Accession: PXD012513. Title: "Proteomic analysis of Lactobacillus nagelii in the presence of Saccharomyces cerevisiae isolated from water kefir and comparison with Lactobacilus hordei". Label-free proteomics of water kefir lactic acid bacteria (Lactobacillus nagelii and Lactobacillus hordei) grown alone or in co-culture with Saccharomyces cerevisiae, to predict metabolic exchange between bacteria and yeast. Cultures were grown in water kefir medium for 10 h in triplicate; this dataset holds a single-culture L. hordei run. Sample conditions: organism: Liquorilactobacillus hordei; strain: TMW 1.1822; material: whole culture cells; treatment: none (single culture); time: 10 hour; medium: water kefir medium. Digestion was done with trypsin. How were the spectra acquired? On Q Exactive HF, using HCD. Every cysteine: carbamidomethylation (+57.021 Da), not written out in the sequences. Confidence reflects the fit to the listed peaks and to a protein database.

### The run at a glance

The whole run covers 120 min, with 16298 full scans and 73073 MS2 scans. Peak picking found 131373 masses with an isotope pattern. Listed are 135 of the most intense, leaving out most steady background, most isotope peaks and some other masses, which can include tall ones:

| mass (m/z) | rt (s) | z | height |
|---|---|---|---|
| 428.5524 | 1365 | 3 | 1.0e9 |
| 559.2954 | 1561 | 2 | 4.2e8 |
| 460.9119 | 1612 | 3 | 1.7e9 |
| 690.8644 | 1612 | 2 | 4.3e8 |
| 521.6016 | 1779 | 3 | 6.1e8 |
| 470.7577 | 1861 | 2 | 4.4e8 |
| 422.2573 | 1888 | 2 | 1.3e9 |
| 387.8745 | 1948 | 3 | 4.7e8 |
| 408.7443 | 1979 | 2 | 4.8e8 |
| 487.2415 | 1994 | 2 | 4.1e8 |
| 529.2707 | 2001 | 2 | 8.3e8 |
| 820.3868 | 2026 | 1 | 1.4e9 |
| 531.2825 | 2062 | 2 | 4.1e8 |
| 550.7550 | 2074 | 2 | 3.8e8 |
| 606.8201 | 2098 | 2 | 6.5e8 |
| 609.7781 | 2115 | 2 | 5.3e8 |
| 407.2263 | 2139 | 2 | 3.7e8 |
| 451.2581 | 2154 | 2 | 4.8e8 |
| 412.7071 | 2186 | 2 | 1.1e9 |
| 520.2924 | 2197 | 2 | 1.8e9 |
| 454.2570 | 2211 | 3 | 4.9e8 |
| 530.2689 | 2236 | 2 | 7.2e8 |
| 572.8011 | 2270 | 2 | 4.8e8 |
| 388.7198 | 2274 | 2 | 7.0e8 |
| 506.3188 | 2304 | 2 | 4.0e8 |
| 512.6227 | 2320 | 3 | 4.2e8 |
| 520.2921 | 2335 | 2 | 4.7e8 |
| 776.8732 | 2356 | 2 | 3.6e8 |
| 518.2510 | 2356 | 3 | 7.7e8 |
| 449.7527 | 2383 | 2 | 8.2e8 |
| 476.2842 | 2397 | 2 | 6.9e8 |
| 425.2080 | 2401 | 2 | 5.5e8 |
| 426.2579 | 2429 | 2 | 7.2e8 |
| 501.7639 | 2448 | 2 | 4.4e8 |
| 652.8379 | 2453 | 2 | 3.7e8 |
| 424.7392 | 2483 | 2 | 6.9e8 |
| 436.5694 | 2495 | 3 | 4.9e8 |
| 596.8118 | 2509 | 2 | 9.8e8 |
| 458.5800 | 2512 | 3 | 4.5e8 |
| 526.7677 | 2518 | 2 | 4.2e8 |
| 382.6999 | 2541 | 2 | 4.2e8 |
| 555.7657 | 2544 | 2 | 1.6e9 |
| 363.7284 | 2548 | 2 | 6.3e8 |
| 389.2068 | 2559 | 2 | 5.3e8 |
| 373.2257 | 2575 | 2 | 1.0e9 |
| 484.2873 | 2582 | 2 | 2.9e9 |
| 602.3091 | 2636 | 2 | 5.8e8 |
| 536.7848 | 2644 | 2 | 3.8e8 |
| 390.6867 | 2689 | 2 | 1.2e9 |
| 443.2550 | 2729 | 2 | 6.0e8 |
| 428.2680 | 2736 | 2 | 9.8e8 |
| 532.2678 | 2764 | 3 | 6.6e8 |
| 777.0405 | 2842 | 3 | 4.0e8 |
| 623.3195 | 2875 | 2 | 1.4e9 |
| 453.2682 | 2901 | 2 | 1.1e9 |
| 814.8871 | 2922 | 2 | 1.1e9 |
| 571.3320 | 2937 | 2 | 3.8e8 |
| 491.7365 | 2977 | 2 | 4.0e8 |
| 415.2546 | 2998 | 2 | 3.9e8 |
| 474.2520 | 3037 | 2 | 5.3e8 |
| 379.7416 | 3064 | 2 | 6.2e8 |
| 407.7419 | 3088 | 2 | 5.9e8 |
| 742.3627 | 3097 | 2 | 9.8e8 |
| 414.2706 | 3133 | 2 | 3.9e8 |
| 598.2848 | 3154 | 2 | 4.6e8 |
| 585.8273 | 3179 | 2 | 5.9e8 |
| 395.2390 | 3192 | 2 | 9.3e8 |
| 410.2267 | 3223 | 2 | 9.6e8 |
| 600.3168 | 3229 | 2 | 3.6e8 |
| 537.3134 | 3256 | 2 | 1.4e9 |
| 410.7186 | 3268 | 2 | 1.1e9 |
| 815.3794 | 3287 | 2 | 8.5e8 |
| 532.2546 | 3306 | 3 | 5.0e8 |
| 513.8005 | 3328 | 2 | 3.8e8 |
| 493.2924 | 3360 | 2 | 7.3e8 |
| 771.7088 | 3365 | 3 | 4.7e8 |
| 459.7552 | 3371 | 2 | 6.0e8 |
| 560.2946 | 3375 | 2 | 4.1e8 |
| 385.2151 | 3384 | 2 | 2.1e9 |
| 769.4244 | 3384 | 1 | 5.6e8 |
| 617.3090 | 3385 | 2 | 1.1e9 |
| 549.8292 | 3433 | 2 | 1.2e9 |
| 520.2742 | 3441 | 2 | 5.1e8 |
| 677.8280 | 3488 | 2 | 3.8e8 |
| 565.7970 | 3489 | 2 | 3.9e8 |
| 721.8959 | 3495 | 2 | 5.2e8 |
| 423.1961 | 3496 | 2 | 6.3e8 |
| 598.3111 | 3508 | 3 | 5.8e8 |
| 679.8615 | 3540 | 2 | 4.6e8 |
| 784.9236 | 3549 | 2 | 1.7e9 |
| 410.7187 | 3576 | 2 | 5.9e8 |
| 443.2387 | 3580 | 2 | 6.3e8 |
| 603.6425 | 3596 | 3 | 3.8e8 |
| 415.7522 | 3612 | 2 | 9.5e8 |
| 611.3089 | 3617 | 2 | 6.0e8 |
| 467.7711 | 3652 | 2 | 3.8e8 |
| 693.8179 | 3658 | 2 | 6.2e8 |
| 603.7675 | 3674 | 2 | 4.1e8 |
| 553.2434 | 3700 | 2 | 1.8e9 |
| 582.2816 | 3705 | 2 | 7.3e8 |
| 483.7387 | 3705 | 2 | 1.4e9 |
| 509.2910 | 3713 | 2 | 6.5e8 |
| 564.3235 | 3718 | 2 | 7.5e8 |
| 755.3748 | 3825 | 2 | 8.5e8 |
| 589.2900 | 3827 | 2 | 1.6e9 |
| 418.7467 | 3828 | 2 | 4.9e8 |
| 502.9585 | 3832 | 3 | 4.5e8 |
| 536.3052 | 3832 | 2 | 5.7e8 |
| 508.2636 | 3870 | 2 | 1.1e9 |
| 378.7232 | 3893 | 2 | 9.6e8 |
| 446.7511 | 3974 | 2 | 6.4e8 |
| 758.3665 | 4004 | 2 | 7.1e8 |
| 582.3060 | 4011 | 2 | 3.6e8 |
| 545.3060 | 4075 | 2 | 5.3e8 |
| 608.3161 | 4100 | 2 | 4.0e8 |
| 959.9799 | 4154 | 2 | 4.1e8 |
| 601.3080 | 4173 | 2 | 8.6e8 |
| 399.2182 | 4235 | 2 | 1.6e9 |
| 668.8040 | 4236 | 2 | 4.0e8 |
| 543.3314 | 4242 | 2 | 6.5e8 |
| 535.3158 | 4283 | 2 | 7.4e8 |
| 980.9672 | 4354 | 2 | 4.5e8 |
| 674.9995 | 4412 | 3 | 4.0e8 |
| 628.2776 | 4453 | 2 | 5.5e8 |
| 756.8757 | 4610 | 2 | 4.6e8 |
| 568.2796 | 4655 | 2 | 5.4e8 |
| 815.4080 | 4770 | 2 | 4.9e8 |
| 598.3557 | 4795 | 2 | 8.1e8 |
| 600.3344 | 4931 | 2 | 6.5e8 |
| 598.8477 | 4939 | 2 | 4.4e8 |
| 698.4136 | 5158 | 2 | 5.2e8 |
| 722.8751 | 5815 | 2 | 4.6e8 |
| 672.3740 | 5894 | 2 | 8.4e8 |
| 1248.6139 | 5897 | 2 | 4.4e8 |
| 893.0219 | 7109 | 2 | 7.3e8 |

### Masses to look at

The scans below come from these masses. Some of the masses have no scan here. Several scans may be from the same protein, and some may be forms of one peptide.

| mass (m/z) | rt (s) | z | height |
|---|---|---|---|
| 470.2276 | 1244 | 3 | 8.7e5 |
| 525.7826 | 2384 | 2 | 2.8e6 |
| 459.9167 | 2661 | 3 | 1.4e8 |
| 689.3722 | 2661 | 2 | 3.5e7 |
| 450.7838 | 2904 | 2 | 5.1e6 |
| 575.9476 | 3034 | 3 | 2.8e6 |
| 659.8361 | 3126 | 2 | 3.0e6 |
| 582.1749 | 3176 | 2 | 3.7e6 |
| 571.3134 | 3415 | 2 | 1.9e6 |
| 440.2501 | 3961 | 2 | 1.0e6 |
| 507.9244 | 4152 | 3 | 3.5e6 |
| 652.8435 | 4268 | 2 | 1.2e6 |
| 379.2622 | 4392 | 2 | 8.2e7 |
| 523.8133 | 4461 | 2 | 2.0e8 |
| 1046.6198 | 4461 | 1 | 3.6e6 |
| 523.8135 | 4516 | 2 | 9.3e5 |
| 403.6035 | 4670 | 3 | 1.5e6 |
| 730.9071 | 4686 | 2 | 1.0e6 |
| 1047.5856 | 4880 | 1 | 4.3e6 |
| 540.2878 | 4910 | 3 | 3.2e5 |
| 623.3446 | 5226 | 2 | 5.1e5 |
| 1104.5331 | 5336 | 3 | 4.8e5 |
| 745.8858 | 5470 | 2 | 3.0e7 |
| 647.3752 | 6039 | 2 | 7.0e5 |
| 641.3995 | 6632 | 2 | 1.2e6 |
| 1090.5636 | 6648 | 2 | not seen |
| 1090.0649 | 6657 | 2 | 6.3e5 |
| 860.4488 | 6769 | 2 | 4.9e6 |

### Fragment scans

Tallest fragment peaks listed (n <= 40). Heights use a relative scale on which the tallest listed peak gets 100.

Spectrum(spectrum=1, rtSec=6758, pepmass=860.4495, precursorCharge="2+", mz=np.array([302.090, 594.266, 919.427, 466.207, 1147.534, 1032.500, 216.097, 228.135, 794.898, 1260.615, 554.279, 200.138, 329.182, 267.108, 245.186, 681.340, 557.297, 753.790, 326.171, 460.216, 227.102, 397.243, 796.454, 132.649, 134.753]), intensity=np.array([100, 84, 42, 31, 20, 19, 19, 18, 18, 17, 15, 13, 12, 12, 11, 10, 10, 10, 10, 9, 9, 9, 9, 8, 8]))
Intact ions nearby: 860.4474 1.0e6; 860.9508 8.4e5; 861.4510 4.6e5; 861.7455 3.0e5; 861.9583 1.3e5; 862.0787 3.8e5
Peptide candidates:
* HEAQQPEVLDITNLI 0.99
Explained peaks: b5 = 594.27, b8 = 919.43, b4 = 466.21, b10 = 1147.53, b9 = 1032.50, internal TN = 216.10, internal NL = 228.14, b14++ = 794.90, b11 = 1260.62, internal PEVLD = 554.28, internal NL-CO = 200.14, internal ITN = 329.18, b2 = 267.11, y2 = 245.19, b12++ = 681.34, internal PEV = 326.17, b8++ = 460.22, internal PE = 227.10

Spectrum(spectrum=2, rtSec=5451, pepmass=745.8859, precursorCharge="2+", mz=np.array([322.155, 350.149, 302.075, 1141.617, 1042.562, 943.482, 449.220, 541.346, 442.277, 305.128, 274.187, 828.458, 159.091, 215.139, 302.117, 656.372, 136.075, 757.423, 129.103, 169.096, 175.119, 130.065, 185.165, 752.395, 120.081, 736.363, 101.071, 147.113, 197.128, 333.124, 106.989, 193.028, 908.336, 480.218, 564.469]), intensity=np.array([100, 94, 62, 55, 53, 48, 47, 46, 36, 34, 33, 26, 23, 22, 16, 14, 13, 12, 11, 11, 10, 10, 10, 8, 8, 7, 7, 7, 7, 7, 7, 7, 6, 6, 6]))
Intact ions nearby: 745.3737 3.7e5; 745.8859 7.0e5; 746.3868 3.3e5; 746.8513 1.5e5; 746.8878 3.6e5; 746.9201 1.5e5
Peptide candidates:
* WYVVDATDVPLGR 0.99
Explained peaks: a2 = 322.16, b2 = 350.15, y11 = 1141.62, y10 = 1042.56, y9 = 943.48, b3 = 449.22, y5 = 541.35, y4 = 442.28, y8 = 828.46, immonium W = 159.09, y6 = 656.37, immonium Y = 136.08, y7 = 757.42, y1 = 175.12, internal VP = 197.13

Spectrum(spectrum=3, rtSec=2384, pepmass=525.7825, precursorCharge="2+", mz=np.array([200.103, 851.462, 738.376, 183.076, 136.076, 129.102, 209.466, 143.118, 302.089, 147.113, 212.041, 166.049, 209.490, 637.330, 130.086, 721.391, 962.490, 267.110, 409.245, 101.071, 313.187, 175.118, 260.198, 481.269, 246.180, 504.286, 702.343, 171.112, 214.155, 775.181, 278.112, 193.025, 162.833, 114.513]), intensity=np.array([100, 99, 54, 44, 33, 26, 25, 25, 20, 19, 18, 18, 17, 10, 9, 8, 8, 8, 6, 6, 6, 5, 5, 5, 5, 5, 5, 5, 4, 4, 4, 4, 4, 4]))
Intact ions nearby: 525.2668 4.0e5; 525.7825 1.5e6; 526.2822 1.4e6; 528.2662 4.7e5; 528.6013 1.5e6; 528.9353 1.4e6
Peptide candidates:
* AQLTNNYVK 0.99
Explained peaks: b2 = 200.10, y7 = 851.46, y6 = 738.38, b2-NH3 = 183.08, immonium Y = 136.08, y1-H2O = 129.10, y1 = 147.11, y5 = 637.33, y1-NH3 = 130.09, y8-NH3 = 962.49, y3 = 409.25, immonium Q = 101.07, b3 = 313.19, y2 = 246.18, internal NY = 278.11

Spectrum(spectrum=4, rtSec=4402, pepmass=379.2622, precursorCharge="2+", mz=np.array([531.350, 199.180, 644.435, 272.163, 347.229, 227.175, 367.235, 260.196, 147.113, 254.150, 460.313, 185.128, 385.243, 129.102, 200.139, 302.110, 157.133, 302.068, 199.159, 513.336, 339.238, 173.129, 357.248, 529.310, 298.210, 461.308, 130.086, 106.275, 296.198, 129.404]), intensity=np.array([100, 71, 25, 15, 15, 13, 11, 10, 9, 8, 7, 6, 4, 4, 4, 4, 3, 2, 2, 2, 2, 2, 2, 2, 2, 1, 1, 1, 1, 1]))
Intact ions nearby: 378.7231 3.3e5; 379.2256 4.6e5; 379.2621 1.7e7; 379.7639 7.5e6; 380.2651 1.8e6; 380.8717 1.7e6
Peptide candidates:
* LIALSIK 0.99
Explained peaks: y5 = 531.35, a2 = 199.18, y6 = 644.44, internal ALS = 272.16, y3 = 347.23, b2 = 227.18, y2 = 260.20, y1 = 147.11, internal ALS-H2O = 254.15, y4 = 460.31, internal IA = 185.13, internal IALS = 385.24, y1-H2O = 129.10, internal IA-CO = 157.13, y5-H2O = 513.34, b3 = 298.21, y1-NH3 = 130.09

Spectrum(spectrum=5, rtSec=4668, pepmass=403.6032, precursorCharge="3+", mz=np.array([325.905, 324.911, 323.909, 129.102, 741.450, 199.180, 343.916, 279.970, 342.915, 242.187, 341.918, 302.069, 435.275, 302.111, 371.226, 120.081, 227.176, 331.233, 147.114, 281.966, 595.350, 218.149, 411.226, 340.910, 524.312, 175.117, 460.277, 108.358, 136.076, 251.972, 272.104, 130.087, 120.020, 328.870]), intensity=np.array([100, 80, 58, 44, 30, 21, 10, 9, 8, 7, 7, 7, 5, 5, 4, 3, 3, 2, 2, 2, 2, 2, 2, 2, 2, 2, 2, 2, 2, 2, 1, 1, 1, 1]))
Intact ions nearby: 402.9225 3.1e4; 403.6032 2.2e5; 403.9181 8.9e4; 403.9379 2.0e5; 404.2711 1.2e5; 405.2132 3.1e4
Peptide candidates:
* LLLKPALELAK 0.99
Explained peaks: y1-H2O = 129.10, y7 = 741.45, a2 = 199.18, y8++ = 435.28, y7++ = 371.23, b2 = 227.18, y3 = 331.23, y1 = 147.11, y2 = 218.15, y4 = 460.28, y1-NH3 = 130.09

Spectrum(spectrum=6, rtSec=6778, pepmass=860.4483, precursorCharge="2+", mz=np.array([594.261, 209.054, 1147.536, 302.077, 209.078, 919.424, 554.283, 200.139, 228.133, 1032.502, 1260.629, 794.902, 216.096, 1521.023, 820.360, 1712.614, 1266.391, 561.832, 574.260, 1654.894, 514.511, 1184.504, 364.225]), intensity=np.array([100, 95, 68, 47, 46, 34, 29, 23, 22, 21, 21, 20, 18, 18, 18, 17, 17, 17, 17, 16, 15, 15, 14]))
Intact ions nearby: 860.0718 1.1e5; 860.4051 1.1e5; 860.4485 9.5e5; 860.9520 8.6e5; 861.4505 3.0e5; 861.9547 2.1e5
The same precursor as scan 1 and at about the same time. Shared peaks include that scan's b5, b8, b9, b10, b11 and b14++.
Peptide candidates:
* HEAQQPEVLDITNLI 0.99
Explained peaks: b5 = 594.26, b10 = 1147.54, b8 = 919.42, internal PEVLD = 554.28, b9 = 1032.50, b11 = 1260.63, b14++ = 794.90, b7 = 820.36

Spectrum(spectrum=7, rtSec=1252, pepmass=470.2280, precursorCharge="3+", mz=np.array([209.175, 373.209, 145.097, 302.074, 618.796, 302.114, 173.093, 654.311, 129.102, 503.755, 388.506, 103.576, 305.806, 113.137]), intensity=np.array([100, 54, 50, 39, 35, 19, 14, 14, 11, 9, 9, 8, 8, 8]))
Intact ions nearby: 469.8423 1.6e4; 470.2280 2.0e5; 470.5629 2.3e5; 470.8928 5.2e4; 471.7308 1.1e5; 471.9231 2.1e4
Peptide candidates:
* TAGDYREKDPEK 0.90
Explained peaks: y3 = 373.21, a2 = 145.10, y10++ = 618.80, b2 = 173.09, y11++ = 654.31, y1-H2O = 129.10

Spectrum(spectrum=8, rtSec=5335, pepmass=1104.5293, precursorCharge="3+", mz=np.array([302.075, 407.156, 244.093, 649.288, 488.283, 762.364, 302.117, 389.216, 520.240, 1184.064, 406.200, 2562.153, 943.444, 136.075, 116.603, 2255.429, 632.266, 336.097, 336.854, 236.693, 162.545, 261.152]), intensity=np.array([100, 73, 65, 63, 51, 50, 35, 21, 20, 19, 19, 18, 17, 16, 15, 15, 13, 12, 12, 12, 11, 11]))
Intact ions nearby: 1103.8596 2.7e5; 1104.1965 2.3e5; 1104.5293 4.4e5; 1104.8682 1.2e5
Peptide candidates: no peptide assigned

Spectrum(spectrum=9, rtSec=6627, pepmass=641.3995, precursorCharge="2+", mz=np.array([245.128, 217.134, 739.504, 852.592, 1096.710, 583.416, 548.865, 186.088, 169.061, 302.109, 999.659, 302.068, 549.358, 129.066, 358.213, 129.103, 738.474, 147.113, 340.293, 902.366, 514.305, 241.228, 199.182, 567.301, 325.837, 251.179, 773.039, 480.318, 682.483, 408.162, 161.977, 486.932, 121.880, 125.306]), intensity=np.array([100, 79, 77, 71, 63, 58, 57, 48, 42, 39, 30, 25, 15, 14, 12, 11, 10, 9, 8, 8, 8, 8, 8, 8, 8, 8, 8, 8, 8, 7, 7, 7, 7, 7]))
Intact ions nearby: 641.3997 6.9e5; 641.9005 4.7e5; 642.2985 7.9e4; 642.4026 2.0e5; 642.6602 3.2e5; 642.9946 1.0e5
Peptide candidates:
* GQPFLGVPILLK 0.99
Explained peaks: internal PF = 245.13, internal PF-CO = 217.13, y7 = 739.50, y8 = 852.59, y10 = 1096.71, y5 = 583.42, y10++ = 548.87, b2 = 186.09, b2-NH3 = 169.06, y9 = 999.66, internal PFL = 358.21, y1-H2O = 129.10, y1 = 147.11, internal PFLGV = 514.31, y6 = 682.48

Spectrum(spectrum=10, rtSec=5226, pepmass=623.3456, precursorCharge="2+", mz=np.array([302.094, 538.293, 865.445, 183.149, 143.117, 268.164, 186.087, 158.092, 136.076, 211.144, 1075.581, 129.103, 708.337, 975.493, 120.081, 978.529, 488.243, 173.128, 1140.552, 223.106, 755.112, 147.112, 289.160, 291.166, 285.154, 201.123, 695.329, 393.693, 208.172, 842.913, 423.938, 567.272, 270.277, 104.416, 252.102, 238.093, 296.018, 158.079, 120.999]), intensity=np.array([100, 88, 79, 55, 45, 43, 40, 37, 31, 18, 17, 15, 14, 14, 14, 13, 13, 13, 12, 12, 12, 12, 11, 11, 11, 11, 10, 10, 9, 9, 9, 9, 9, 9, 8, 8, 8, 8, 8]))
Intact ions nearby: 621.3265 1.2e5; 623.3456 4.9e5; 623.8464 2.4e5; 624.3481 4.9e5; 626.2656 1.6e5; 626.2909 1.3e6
Peptide candidates:
* GLPLGIQFESGK 0.99
Explained peaks: y10++ = 538.29, y8 = 865.45, a2 = 143.12, b3 = 268.16, y10 = 1075.58, y1-H2O = 129.10, immonium F = 120.08, y9 = 978.53, y1 = 147.11, y3 = 291.17, y6 = 695.33, y5 = 567.27

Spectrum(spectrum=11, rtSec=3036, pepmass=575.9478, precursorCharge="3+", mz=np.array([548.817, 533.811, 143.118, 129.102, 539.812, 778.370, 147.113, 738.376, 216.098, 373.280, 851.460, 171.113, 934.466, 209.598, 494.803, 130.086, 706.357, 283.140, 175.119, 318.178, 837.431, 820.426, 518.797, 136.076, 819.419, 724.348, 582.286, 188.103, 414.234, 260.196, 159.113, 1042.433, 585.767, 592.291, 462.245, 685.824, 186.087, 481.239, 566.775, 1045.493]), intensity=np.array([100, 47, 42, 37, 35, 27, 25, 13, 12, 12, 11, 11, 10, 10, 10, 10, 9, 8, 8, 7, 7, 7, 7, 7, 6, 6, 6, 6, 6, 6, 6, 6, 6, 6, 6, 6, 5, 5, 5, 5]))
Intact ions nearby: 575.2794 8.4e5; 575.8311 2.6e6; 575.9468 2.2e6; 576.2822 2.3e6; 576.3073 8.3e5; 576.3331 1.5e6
Peptide candidates:
* GLGQSLKDESETYGNK 0.99
Explained peaks: a2 = 143.12, y1-H2O = 129.10, y14++ = 778.37, y1 = 147.11, b2 = 171.11, y1-NH3 = 130.09, y3 = 318.18, immonium Y = 136.08, b14-H2O++ = 724.35, y5 = 582.29, y9 = 1042.43, y10++ = 585.77, y12++ = 685.82, y4 = 481.24

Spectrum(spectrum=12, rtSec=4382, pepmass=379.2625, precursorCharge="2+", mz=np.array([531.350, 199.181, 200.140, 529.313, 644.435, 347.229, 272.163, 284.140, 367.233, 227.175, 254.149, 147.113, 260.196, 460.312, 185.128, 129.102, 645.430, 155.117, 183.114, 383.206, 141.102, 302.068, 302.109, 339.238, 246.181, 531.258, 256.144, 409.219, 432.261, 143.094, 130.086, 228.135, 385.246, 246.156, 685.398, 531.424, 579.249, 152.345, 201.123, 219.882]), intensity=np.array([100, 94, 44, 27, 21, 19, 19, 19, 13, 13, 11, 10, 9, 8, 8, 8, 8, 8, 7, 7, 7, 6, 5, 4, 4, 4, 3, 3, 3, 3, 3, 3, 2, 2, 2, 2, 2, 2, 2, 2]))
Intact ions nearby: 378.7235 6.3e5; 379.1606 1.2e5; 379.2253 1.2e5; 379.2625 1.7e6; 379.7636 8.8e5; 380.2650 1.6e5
The same precursor as scan 4 and at about the same time. The peaks in common include scan 4's b2, y1, y2, y3, y4, y5 and y6.
Peptide candidates:
* LIALSIK 0.98
Explained peaks: y5 = 531.35, a2 = 199.18, y6 = 644.44, y3 = 347.23, internal ALS = 272.16, b2 = 227.18, internal ALS-H2O = 254.15, y1 = 147.11, y2 = 260.20, y4 = 460.31, internal IA = 185.13, y1-H2O = 129.10, internal LS-H2O = 183.11, y1-NH3 = 130.09, internal IALS = 385.25, internal LS = 201.12

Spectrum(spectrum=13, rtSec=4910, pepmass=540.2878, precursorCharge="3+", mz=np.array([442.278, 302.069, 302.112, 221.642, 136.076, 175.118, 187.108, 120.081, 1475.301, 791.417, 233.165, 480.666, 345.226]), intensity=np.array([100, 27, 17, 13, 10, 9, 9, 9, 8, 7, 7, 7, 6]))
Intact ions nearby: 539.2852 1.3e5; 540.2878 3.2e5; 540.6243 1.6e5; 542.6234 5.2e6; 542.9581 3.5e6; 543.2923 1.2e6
Peptide candidates:
* KWYVVDATDVPLGR 0.90
Explained peaks: y4 = 442.28, y4++ = 221.64, immonium Y = 136.08, y1 = 175.12, b6 = 791.42, y3 = 345.23

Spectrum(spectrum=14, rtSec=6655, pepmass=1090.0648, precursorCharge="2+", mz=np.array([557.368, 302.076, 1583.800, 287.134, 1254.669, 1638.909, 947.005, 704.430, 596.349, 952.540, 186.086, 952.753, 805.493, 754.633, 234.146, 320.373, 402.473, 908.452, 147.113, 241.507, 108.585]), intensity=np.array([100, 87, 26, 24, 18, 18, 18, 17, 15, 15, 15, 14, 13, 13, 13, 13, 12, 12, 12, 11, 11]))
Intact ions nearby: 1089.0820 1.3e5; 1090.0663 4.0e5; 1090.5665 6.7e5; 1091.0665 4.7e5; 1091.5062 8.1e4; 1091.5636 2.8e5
Peptide candidates:
* GQTPVINQSMGNFTFPLLSK 0.99
Explained peaks: y5 = 557.37, y14 = 1583.80, b3 = 287.13, y11 = 1254.67, y17++ = 947.01, y6 = 704.43, b6 = 596.35, y8 = 952.54, b2 = 186.09, y7 = 805.49, y2 = 234.15, b9-NH3 = 908.45, y1 = 147.11

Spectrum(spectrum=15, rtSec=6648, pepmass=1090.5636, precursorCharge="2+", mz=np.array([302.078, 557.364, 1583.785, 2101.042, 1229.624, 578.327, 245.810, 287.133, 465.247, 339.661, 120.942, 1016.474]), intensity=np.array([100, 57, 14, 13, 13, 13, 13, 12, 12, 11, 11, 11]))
Peptide candidates:
* GQTPVINQSMGNFTFPLLSK picked at isotope +1 0.60
Explained peaks: y5 = 557.36, y14 = 1583.79, b6-H2O = 578.33, b3 = 287.13, b5-H2O = 465.25

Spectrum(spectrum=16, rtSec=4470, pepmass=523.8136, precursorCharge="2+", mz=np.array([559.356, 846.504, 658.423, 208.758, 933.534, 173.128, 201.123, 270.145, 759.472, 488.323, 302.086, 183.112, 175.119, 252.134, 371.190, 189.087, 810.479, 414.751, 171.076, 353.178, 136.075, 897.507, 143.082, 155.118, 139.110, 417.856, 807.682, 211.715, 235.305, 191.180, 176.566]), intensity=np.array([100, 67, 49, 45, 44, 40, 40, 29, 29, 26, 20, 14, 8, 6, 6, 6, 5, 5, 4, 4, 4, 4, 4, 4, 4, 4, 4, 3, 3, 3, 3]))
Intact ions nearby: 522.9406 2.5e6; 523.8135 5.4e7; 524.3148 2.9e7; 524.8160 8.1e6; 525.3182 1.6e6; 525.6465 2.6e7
Peptide candidates:
* LSSTVASILR 0.99
Explained peaks: y5 = 559.36, y8 = 846.50, y6 = 658.42, y9 = 933.53, a2 = 173.13, b2 = 201.12, b3-H2O = 270.15, y7 = 759.47, y4 = 488.32, b2-H2O = 183.11, y1 = 175.12, b4-H2O = 371.19, internal ST = 189.09, y8-H2O++ = 414.75, internal ST-H2O = 171.08

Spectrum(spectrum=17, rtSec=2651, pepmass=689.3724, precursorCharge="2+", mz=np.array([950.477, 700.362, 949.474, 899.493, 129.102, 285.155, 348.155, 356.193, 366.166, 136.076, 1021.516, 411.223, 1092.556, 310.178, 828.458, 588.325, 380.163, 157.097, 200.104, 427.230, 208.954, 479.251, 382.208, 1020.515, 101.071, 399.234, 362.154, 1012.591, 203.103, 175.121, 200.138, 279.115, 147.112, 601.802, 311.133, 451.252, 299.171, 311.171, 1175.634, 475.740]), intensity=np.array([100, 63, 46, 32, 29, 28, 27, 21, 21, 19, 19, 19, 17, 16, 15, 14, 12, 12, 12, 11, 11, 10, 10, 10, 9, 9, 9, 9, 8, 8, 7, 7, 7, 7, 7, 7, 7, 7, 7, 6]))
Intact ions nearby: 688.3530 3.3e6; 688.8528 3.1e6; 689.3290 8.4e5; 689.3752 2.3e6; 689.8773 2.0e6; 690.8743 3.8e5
Peptide candidates:
* TTYIAKPGEIER 0.99
Explained peaks: y6 = 700.36, y8 = 899.49, b3-H2O = 348.16, b3 = 366.17, immonium Y = 136.08, y7 = 828.46, y10++ = 588.33, b4 = 479.25, y3-H2O = 399.23, b2 = 203.10, y1 = 175.12, a4 = 451.25, y10 = 1175.63

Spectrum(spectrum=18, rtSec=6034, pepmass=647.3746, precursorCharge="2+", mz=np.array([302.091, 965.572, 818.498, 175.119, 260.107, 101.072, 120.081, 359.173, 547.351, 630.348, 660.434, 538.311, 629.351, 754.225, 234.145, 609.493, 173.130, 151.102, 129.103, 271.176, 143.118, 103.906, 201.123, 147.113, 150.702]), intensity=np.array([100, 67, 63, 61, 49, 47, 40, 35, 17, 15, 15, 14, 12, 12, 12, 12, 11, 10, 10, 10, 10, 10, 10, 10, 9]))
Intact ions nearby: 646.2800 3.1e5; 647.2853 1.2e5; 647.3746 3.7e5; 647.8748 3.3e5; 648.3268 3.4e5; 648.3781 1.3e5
Peptide candidates:
* LSQFSALSLLSK 0.99
Explained peaks: y9 = 965.57, y8 = 818.50, immonium Q = 101.07, immonium F = 120.08, y5 = 547.35, y6 = 660.43, y10-H2O++ = 538.31, y2 = 234.15, a2 = 173.13, y1-H2O = 129.10, b2 = 201.12, y1 = 147.11

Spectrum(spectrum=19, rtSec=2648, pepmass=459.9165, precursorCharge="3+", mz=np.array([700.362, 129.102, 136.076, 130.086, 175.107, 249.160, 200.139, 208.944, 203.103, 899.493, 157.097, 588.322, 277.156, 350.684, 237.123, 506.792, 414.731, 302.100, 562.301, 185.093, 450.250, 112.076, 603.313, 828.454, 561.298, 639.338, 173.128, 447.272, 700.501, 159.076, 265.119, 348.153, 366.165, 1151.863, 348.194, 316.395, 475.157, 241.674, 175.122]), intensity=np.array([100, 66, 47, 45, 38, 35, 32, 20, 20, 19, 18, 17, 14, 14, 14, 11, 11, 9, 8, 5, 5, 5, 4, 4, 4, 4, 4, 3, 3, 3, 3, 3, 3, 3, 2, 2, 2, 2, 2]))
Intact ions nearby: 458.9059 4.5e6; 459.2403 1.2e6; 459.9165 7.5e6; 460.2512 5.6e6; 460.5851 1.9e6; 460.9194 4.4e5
The same neutral mass as scan 17, in a different charge state and at about the same time. Recurring here: that scan's b2, b3, y6, y7, y8 and y10++.
Peptide candidates:
* TTYIAKPGEIER 0.99
Explained peaks: y6 = 700.36, immonium Y = 136.08, a2 = 175.11, internal YI-CO = 249.16, internal AK = 200.14, b2 = 203.10, y8 = 899.49, y10++ = 588.32, internal YI = 277.16, y6++ = 350.68, internal TY-CO = 237.12, y9++ = 506.79, y7++ = 414.73, b2-H2O = 185.09, y8++ = 450.25, y5 = 603.31, y7 = 828.45, internal TY = 265.12, b3-H2O = 348.15, b3 = 366.17, internal YIA = 348.19

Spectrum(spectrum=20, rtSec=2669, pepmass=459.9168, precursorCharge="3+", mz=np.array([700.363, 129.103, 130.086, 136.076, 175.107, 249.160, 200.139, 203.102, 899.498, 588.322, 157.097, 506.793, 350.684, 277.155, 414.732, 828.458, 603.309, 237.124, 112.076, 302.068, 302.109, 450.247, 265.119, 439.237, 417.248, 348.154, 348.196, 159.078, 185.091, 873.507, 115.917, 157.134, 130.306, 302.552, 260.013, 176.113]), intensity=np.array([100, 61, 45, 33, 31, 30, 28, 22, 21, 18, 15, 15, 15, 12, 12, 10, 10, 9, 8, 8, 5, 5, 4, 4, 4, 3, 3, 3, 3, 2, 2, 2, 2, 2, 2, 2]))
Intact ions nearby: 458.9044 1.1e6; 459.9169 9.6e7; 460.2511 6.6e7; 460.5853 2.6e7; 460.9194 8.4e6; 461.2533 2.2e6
The same precursor as scan 19 and at about the same time. Shared peaks include that scan's y6, y6++, y7, y7++, y8, y8++, y9++ and y10++.
Peptide candidates:
* TTYIAKPGEIER 0.99
Explained peaks: y6 = 700.36, immonium Y = 136.08, a2 = 175.11, internal YI-CO = 249.16, internal AK = 200.14, b2 = 203.10, y8 = 899.50, y10++ = 588.32, y9++ = 506.79, y6++ = 350.68, internal YI = 277.16, y7++ = 414.73, y7 = 828.46, y5 = 603.31, internal TY-CO = 237.12, y8++ = 450.25, internal TY = 265.12, y3 = 417.25, b3-H2O = 348.15, b2-H2O = 185.09

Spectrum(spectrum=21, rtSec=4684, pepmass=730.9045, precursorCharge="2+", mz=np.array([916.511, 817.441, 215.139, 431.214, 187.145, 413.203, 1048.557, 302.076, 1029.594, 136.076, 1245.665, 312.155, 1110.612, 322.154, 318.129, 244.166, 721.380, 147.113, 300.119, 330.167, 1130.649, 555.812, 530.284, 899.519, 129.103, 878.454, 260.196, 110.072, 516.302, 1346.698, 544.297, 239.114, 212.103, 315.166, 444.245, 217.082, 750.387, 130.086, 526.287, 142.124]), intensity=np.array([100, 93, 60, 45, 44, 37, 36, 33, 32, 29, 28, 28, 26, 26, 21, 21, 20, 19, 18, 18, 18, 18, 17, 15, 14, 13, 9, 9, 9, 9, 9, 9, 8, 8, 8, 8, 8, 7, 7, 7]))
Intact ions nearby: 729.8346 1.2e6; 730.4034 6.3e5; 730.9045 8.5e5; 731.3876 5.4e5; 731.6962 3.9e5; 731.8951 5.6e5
Peptide candidates:
* ITDTLVSNENLLK picked at isotope +1 0.99
Explained peaks: y8 = 916.51, y7 = 817.44, b2 = 215.14, b4 = 431.21, a2 = 187.15, b4-H2O = 413.20, y9 = 1029.59, y11 = 1245.67, b3-H2O = 312.16, internal TDT = 318.13, y1 = 147.11, internal TDT-H2O = 300.12, b3 = 330.17, y10 = 1130.65, y1-H2O = 129.10, y2 = 260.20, a5 = 516.30, b5 = 544.30, internal TD = 217.08, y1-NH3 = 130.09, b5-H2O = 526.29

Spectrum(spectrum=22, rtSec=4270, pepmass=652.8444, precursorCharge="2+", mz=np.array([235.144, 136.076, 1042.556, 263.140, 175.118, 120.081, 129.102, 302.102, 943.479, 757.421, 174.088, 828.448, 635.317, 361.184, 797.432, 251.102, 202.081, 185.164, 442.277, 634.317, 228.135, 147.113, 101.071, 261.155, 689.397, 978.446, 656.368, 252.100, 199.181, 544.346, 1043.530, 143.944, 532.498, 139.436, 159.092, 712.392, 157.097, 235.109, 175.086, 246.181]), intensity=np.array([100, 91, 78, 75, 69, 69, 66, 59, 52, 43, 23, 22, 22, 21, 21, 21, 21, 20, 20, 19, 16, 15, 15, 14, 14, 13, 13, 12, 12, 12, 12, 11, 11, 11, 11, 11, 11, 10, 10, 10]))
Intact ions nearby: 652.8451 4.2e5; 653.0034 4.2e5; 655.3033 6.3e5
Relative to scan 2, the neutral mass is about 186.08 Da lighter. Recurring here: scan 2's y1, y4, y6, y7, y8, y9 and y10. Shifted by that mass: that scan's b3 to 263.14 (b2 here).
Peptide candidates:
* YVVDATDVPLGR 0.99
Explained peaks: a2 = 235.14, immonium Y = 136.08, y10 = 1042.56, b2 = 263.14, y1 = 175.12, y9 = 943.48, y7 = 757.42, y8 = 828.45, y4 = 442.28, y6 = 656.37

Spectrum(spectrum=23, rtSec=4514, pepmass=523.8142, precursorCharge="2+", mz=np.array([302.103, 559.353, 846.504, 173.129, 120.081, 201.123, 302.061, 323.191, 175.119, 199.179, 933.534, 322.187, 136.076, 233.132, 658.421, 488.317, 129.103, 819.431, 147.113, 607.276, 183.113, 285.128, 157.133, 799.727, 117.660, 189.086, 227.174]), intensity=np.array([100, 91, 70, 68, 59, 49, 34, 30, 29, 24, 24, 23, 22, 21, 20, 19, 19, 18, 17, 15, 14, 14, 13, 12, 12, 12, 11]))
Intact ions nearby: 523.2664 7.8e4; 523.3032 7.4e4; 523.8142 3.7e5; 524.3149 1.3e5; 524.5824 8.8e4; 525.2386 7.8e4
Same precursor as scan 16. Shared peaks include that scan's b2, y1, y4, y5, y6, y8 and y9.
Peptide candidates:
* LSSTVASILR 0.99
Explained peaks: y5 = 559.35, y8 = 846.50, a2 = 173.13, b2 = 201.12, y1 = 175.12, internal IL-CO = 199.18, y9 = 933.53, y6 = 658.42, y4 = 488.32, b2-H2O = 183.11, internal ST = 189.09, internal IL = 227.17

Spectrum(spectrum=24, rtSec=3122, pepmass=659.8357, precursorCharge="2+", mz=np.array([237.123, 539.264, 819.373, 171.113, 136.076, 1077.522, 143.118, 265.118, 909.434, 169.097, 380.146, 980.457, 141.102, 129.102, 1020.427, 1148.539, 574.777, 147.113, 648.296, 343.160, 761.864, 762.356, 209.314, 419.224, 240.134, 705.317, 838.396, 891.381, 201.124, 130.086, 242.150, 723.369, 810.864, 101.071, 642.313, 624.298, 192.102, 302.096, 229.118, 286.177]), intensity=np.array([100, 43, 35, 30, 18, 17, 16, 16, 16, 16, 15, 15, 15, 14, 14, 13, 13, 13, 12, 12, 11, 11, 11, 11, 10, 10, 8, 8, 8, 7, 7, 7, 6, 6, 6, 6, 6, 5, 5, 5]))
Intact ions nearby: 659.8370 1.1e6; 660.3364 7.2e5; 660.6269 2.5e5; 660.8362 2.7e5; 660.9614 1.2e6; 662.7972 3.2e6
Peptide candidates:
* AVAPAADGENYIK 0.99
Explained peaks: y10++ = 539.26, b2 = 171.11, immonium Y = 136.08, y10 = 1077.52, a2 = 143.12, y8 = 909.43, y1-H2O = 129.10, y11++ = 574.78, y1 = 147.11, internal APA = 240.13, y7 = 838.40, y1-NH3 = 130.09, b3 = 242.15, y6 = 723.37

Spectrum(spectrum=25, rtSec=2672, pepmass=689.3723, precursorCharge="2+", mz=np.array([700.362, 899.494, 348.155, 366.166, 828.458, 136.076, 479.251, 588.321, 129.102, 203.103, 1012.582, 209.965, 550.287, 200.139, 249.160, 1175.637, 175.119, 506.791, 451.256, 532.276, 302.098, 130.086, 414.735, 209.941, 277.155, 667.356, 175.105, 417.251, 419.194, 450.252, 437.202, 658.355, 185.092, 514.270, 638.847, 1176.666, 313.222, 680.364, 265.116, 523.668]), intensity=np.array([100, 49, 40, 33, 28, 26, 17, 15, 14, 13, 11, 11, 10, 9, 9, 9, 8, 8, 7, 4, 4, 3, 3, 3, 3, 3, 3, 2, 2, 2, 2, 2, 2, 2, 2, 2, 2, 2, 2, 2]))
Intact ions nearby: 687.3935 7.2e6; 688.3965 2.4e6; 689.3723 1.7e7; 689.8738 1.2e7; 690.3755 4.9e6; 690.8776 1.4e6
Same precursor as scan 17 and at about the same time. Recurring here: that scan's b3, b4, y1, y6, y7, y8, y10 and y10++.
Peptide candidates:
* TTYIAKPGEIER 0.99
Explained peaks: y6 = 700.36, y8 = 899.49, b3-H2O = 348.16, b3 = 366.17, y7 = 828.46, immonium Y = 136.08, b4 = 479.25, y10++ = 588.32, b2 = 203.10, y9 = 1012.58, b5 = 550.29, internal AK = 200.14, internal YI-CO = 249.16, y10 = 1175.64, y1 = 175.12, y9++ = 506.79, a4 = 451.26, b5-H2O = 532.28, y7++ = 414.74, internal YI = 277.16, a2 = 175.11, y3 = 417.25, y8++ = 450.25, b2-H2O = 185.09, y11++ = 638.85, internal IAK = 313.22, p-H2O++ = 680.36, internal TY = 265.12

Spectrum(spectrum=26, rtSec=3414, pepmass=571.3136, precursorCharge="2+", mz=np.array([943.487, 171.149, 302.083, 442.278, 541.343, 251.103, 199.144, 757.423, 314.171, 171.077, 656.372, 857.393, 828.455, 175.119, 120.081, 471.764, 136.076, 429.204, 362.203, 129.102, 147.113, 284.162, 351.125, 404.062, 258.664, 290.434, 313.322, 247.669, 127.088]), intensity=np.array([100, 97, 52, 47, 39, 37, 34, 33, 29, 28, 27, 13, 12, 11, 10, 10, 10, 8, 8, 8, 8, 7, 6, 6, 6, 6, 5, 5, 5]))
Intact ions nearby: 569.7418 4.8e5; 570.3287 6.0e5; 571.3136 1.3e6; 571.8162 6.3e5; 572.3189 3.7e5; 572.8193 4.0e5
Compared with scan 22, this peptide measures about 163.06 Da lighter. Recurring here: scan 22's y1, y4, y6, y7, y8 and y9.
Peptide candidates:
* VVDATDVPLGR 0.99
Explained peaks: y9 = 943.49, a2 = 171.15, y4 = 442.28, y5 = 541.34, b2 = 199.14, y7 = 757.42, b3 = 314.17, y6 = 656.37, y8 = 828.46, y1 = 175.12

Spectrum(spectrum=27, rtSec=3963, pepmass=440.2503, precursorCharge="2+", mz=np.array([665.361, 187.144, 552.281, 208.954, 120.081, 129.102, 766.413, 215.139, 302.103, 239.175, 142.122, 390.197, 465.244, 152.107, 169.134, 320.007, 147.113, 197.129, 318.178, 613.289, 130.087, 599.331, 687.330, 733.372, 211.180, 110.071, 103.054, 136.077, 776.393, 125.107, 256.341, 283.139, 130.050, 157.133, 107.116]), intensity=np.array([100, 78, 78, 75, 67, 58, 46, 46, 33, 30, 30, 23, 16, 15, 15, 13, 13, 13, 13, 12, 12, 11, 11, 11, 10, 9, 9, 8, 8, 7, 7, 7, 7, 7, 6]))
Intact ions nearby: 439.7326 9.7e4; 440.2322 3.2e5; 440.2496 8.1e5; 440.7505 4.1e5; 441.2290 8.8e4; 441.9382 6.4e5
Peptide candidates:
* LTISFGNK 0.99
Explained peaks: y6 = 665.36, a2 = 187.14, y5 = 552.28, immonium F = 120.08, y1-H2O = 129.10, y7 = 766.41, b2 = 215.14, y4 = 465.24, y1 = 147.11, b2-H2O = 197.13, y3 = 318.18, y1-NH3 = 130.09

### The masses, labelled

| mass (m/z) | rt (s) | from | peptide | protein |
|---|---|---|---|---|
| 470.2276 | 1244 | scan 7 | TAGDYREKDPEK | rplM |
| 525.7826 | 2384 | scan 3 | AQLTNNYVK | Amidase (A0A3Q8CWX7) |
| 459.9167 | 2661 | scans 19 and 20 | TTYIAKPGEIER | rplM |
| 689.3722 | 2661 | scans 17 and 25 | TTYIAKPGEIER | rplM |
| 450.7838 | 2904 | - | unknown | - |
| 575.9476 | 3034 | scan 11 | GLGQSLKDESETYGNK | Amidase (A0A3Q8CWX7) |
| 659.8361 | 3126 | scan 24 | AVAPAADGENYIK | Sugar ABC transporter permease (A0A3S6QSK0) |
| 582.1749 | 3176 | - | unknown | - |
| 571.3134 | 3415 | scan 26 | VVDATDVPLGR | rplM |
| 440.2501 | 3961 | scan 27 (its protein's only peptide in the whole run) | LTISFGNK | rqcP (rests on one peptide) |
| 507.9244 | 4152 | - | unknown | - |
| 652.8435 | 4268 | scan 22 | YVVDATDVPLGR | rplM |
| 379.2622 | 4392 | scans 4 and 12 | LIALSIK | rplM |
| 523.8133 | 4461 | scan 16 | LSSTVASILR | rplM |
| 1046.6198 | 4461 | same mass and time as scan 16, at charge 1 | LSSTVASILR | rplM |
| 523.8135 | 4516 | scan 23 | LSSTVASILR | rplM |
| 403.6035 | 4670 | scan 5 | LLLKPALELAK | Amidase (A0A3Q8CWX7) |
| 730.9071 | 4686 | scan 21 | ITDTLVSNENLLK picked at isotope +1 | Amidase (A0A3Q8CWX7) |
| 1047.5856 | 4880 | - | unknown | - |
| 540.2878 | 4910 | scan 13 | KWYVVDATDVPLGR | rplM |
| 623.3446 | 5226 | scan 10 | GLPLGIQFESGK | Amidase (A0A3Q8CWX7) |
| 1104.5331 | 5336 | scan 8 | unknown | - |
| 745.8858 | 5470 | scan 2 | WYVVDATDVPLGR | rplM |
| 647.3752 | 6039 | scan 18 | LSQFSALSLLSK | Nuclease (A0A3Q8CAU0) |
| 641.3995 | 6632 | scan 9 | GQPFLGVPILLK | Amidase (A0A3Q8CWX7) |
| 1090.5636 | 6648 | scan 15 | GQTPVINQSMGNFTFPLLSK picked at isotope +1 (uncertain) | Sugar ABC transporter permease (A0A3S6QSK0), if the peptide is right |
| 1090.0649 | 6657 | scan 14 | GQTPVINQSMGNFTFPLLSK | Sugar ABC transporter permease (A0A3S6QSK0) |
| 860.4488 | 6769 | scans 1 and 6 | HEAQQPEVLDITNLI | rplM |

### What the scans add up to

- Scans 1, 2, 4, 6, 7, 12, 13, 16, 17, 19, 20, 22, 23, 25 and 26: 9 peptides of Large ribosomal subunit protein uL13 (rplM, A0A3Q8C8K0, Liquorilactobacillus hordei). These scans cover residues 3-38, 89-107 and 133-147 of its 147 residues.
- Scans 3, 5, 9, 10, 11 and 21: 6 peptides of Amidase (BSQ49_01180, A0A3Q8CWX7, Liquorilactobacillus hordei). These scans cover residues 8-18, 67-94, 101-109, 395-407 and 458-469 of its 498 residues.
- Scans 14 and 24: 2 peptides of Sugar ABC transporter permease (BSQ49_11365, A0A3S6QSK0, Liquorilactobacillus hordei). These scans cover residues 124-143 and 305-317 of its 319 residues. Scan 15 may belong here too.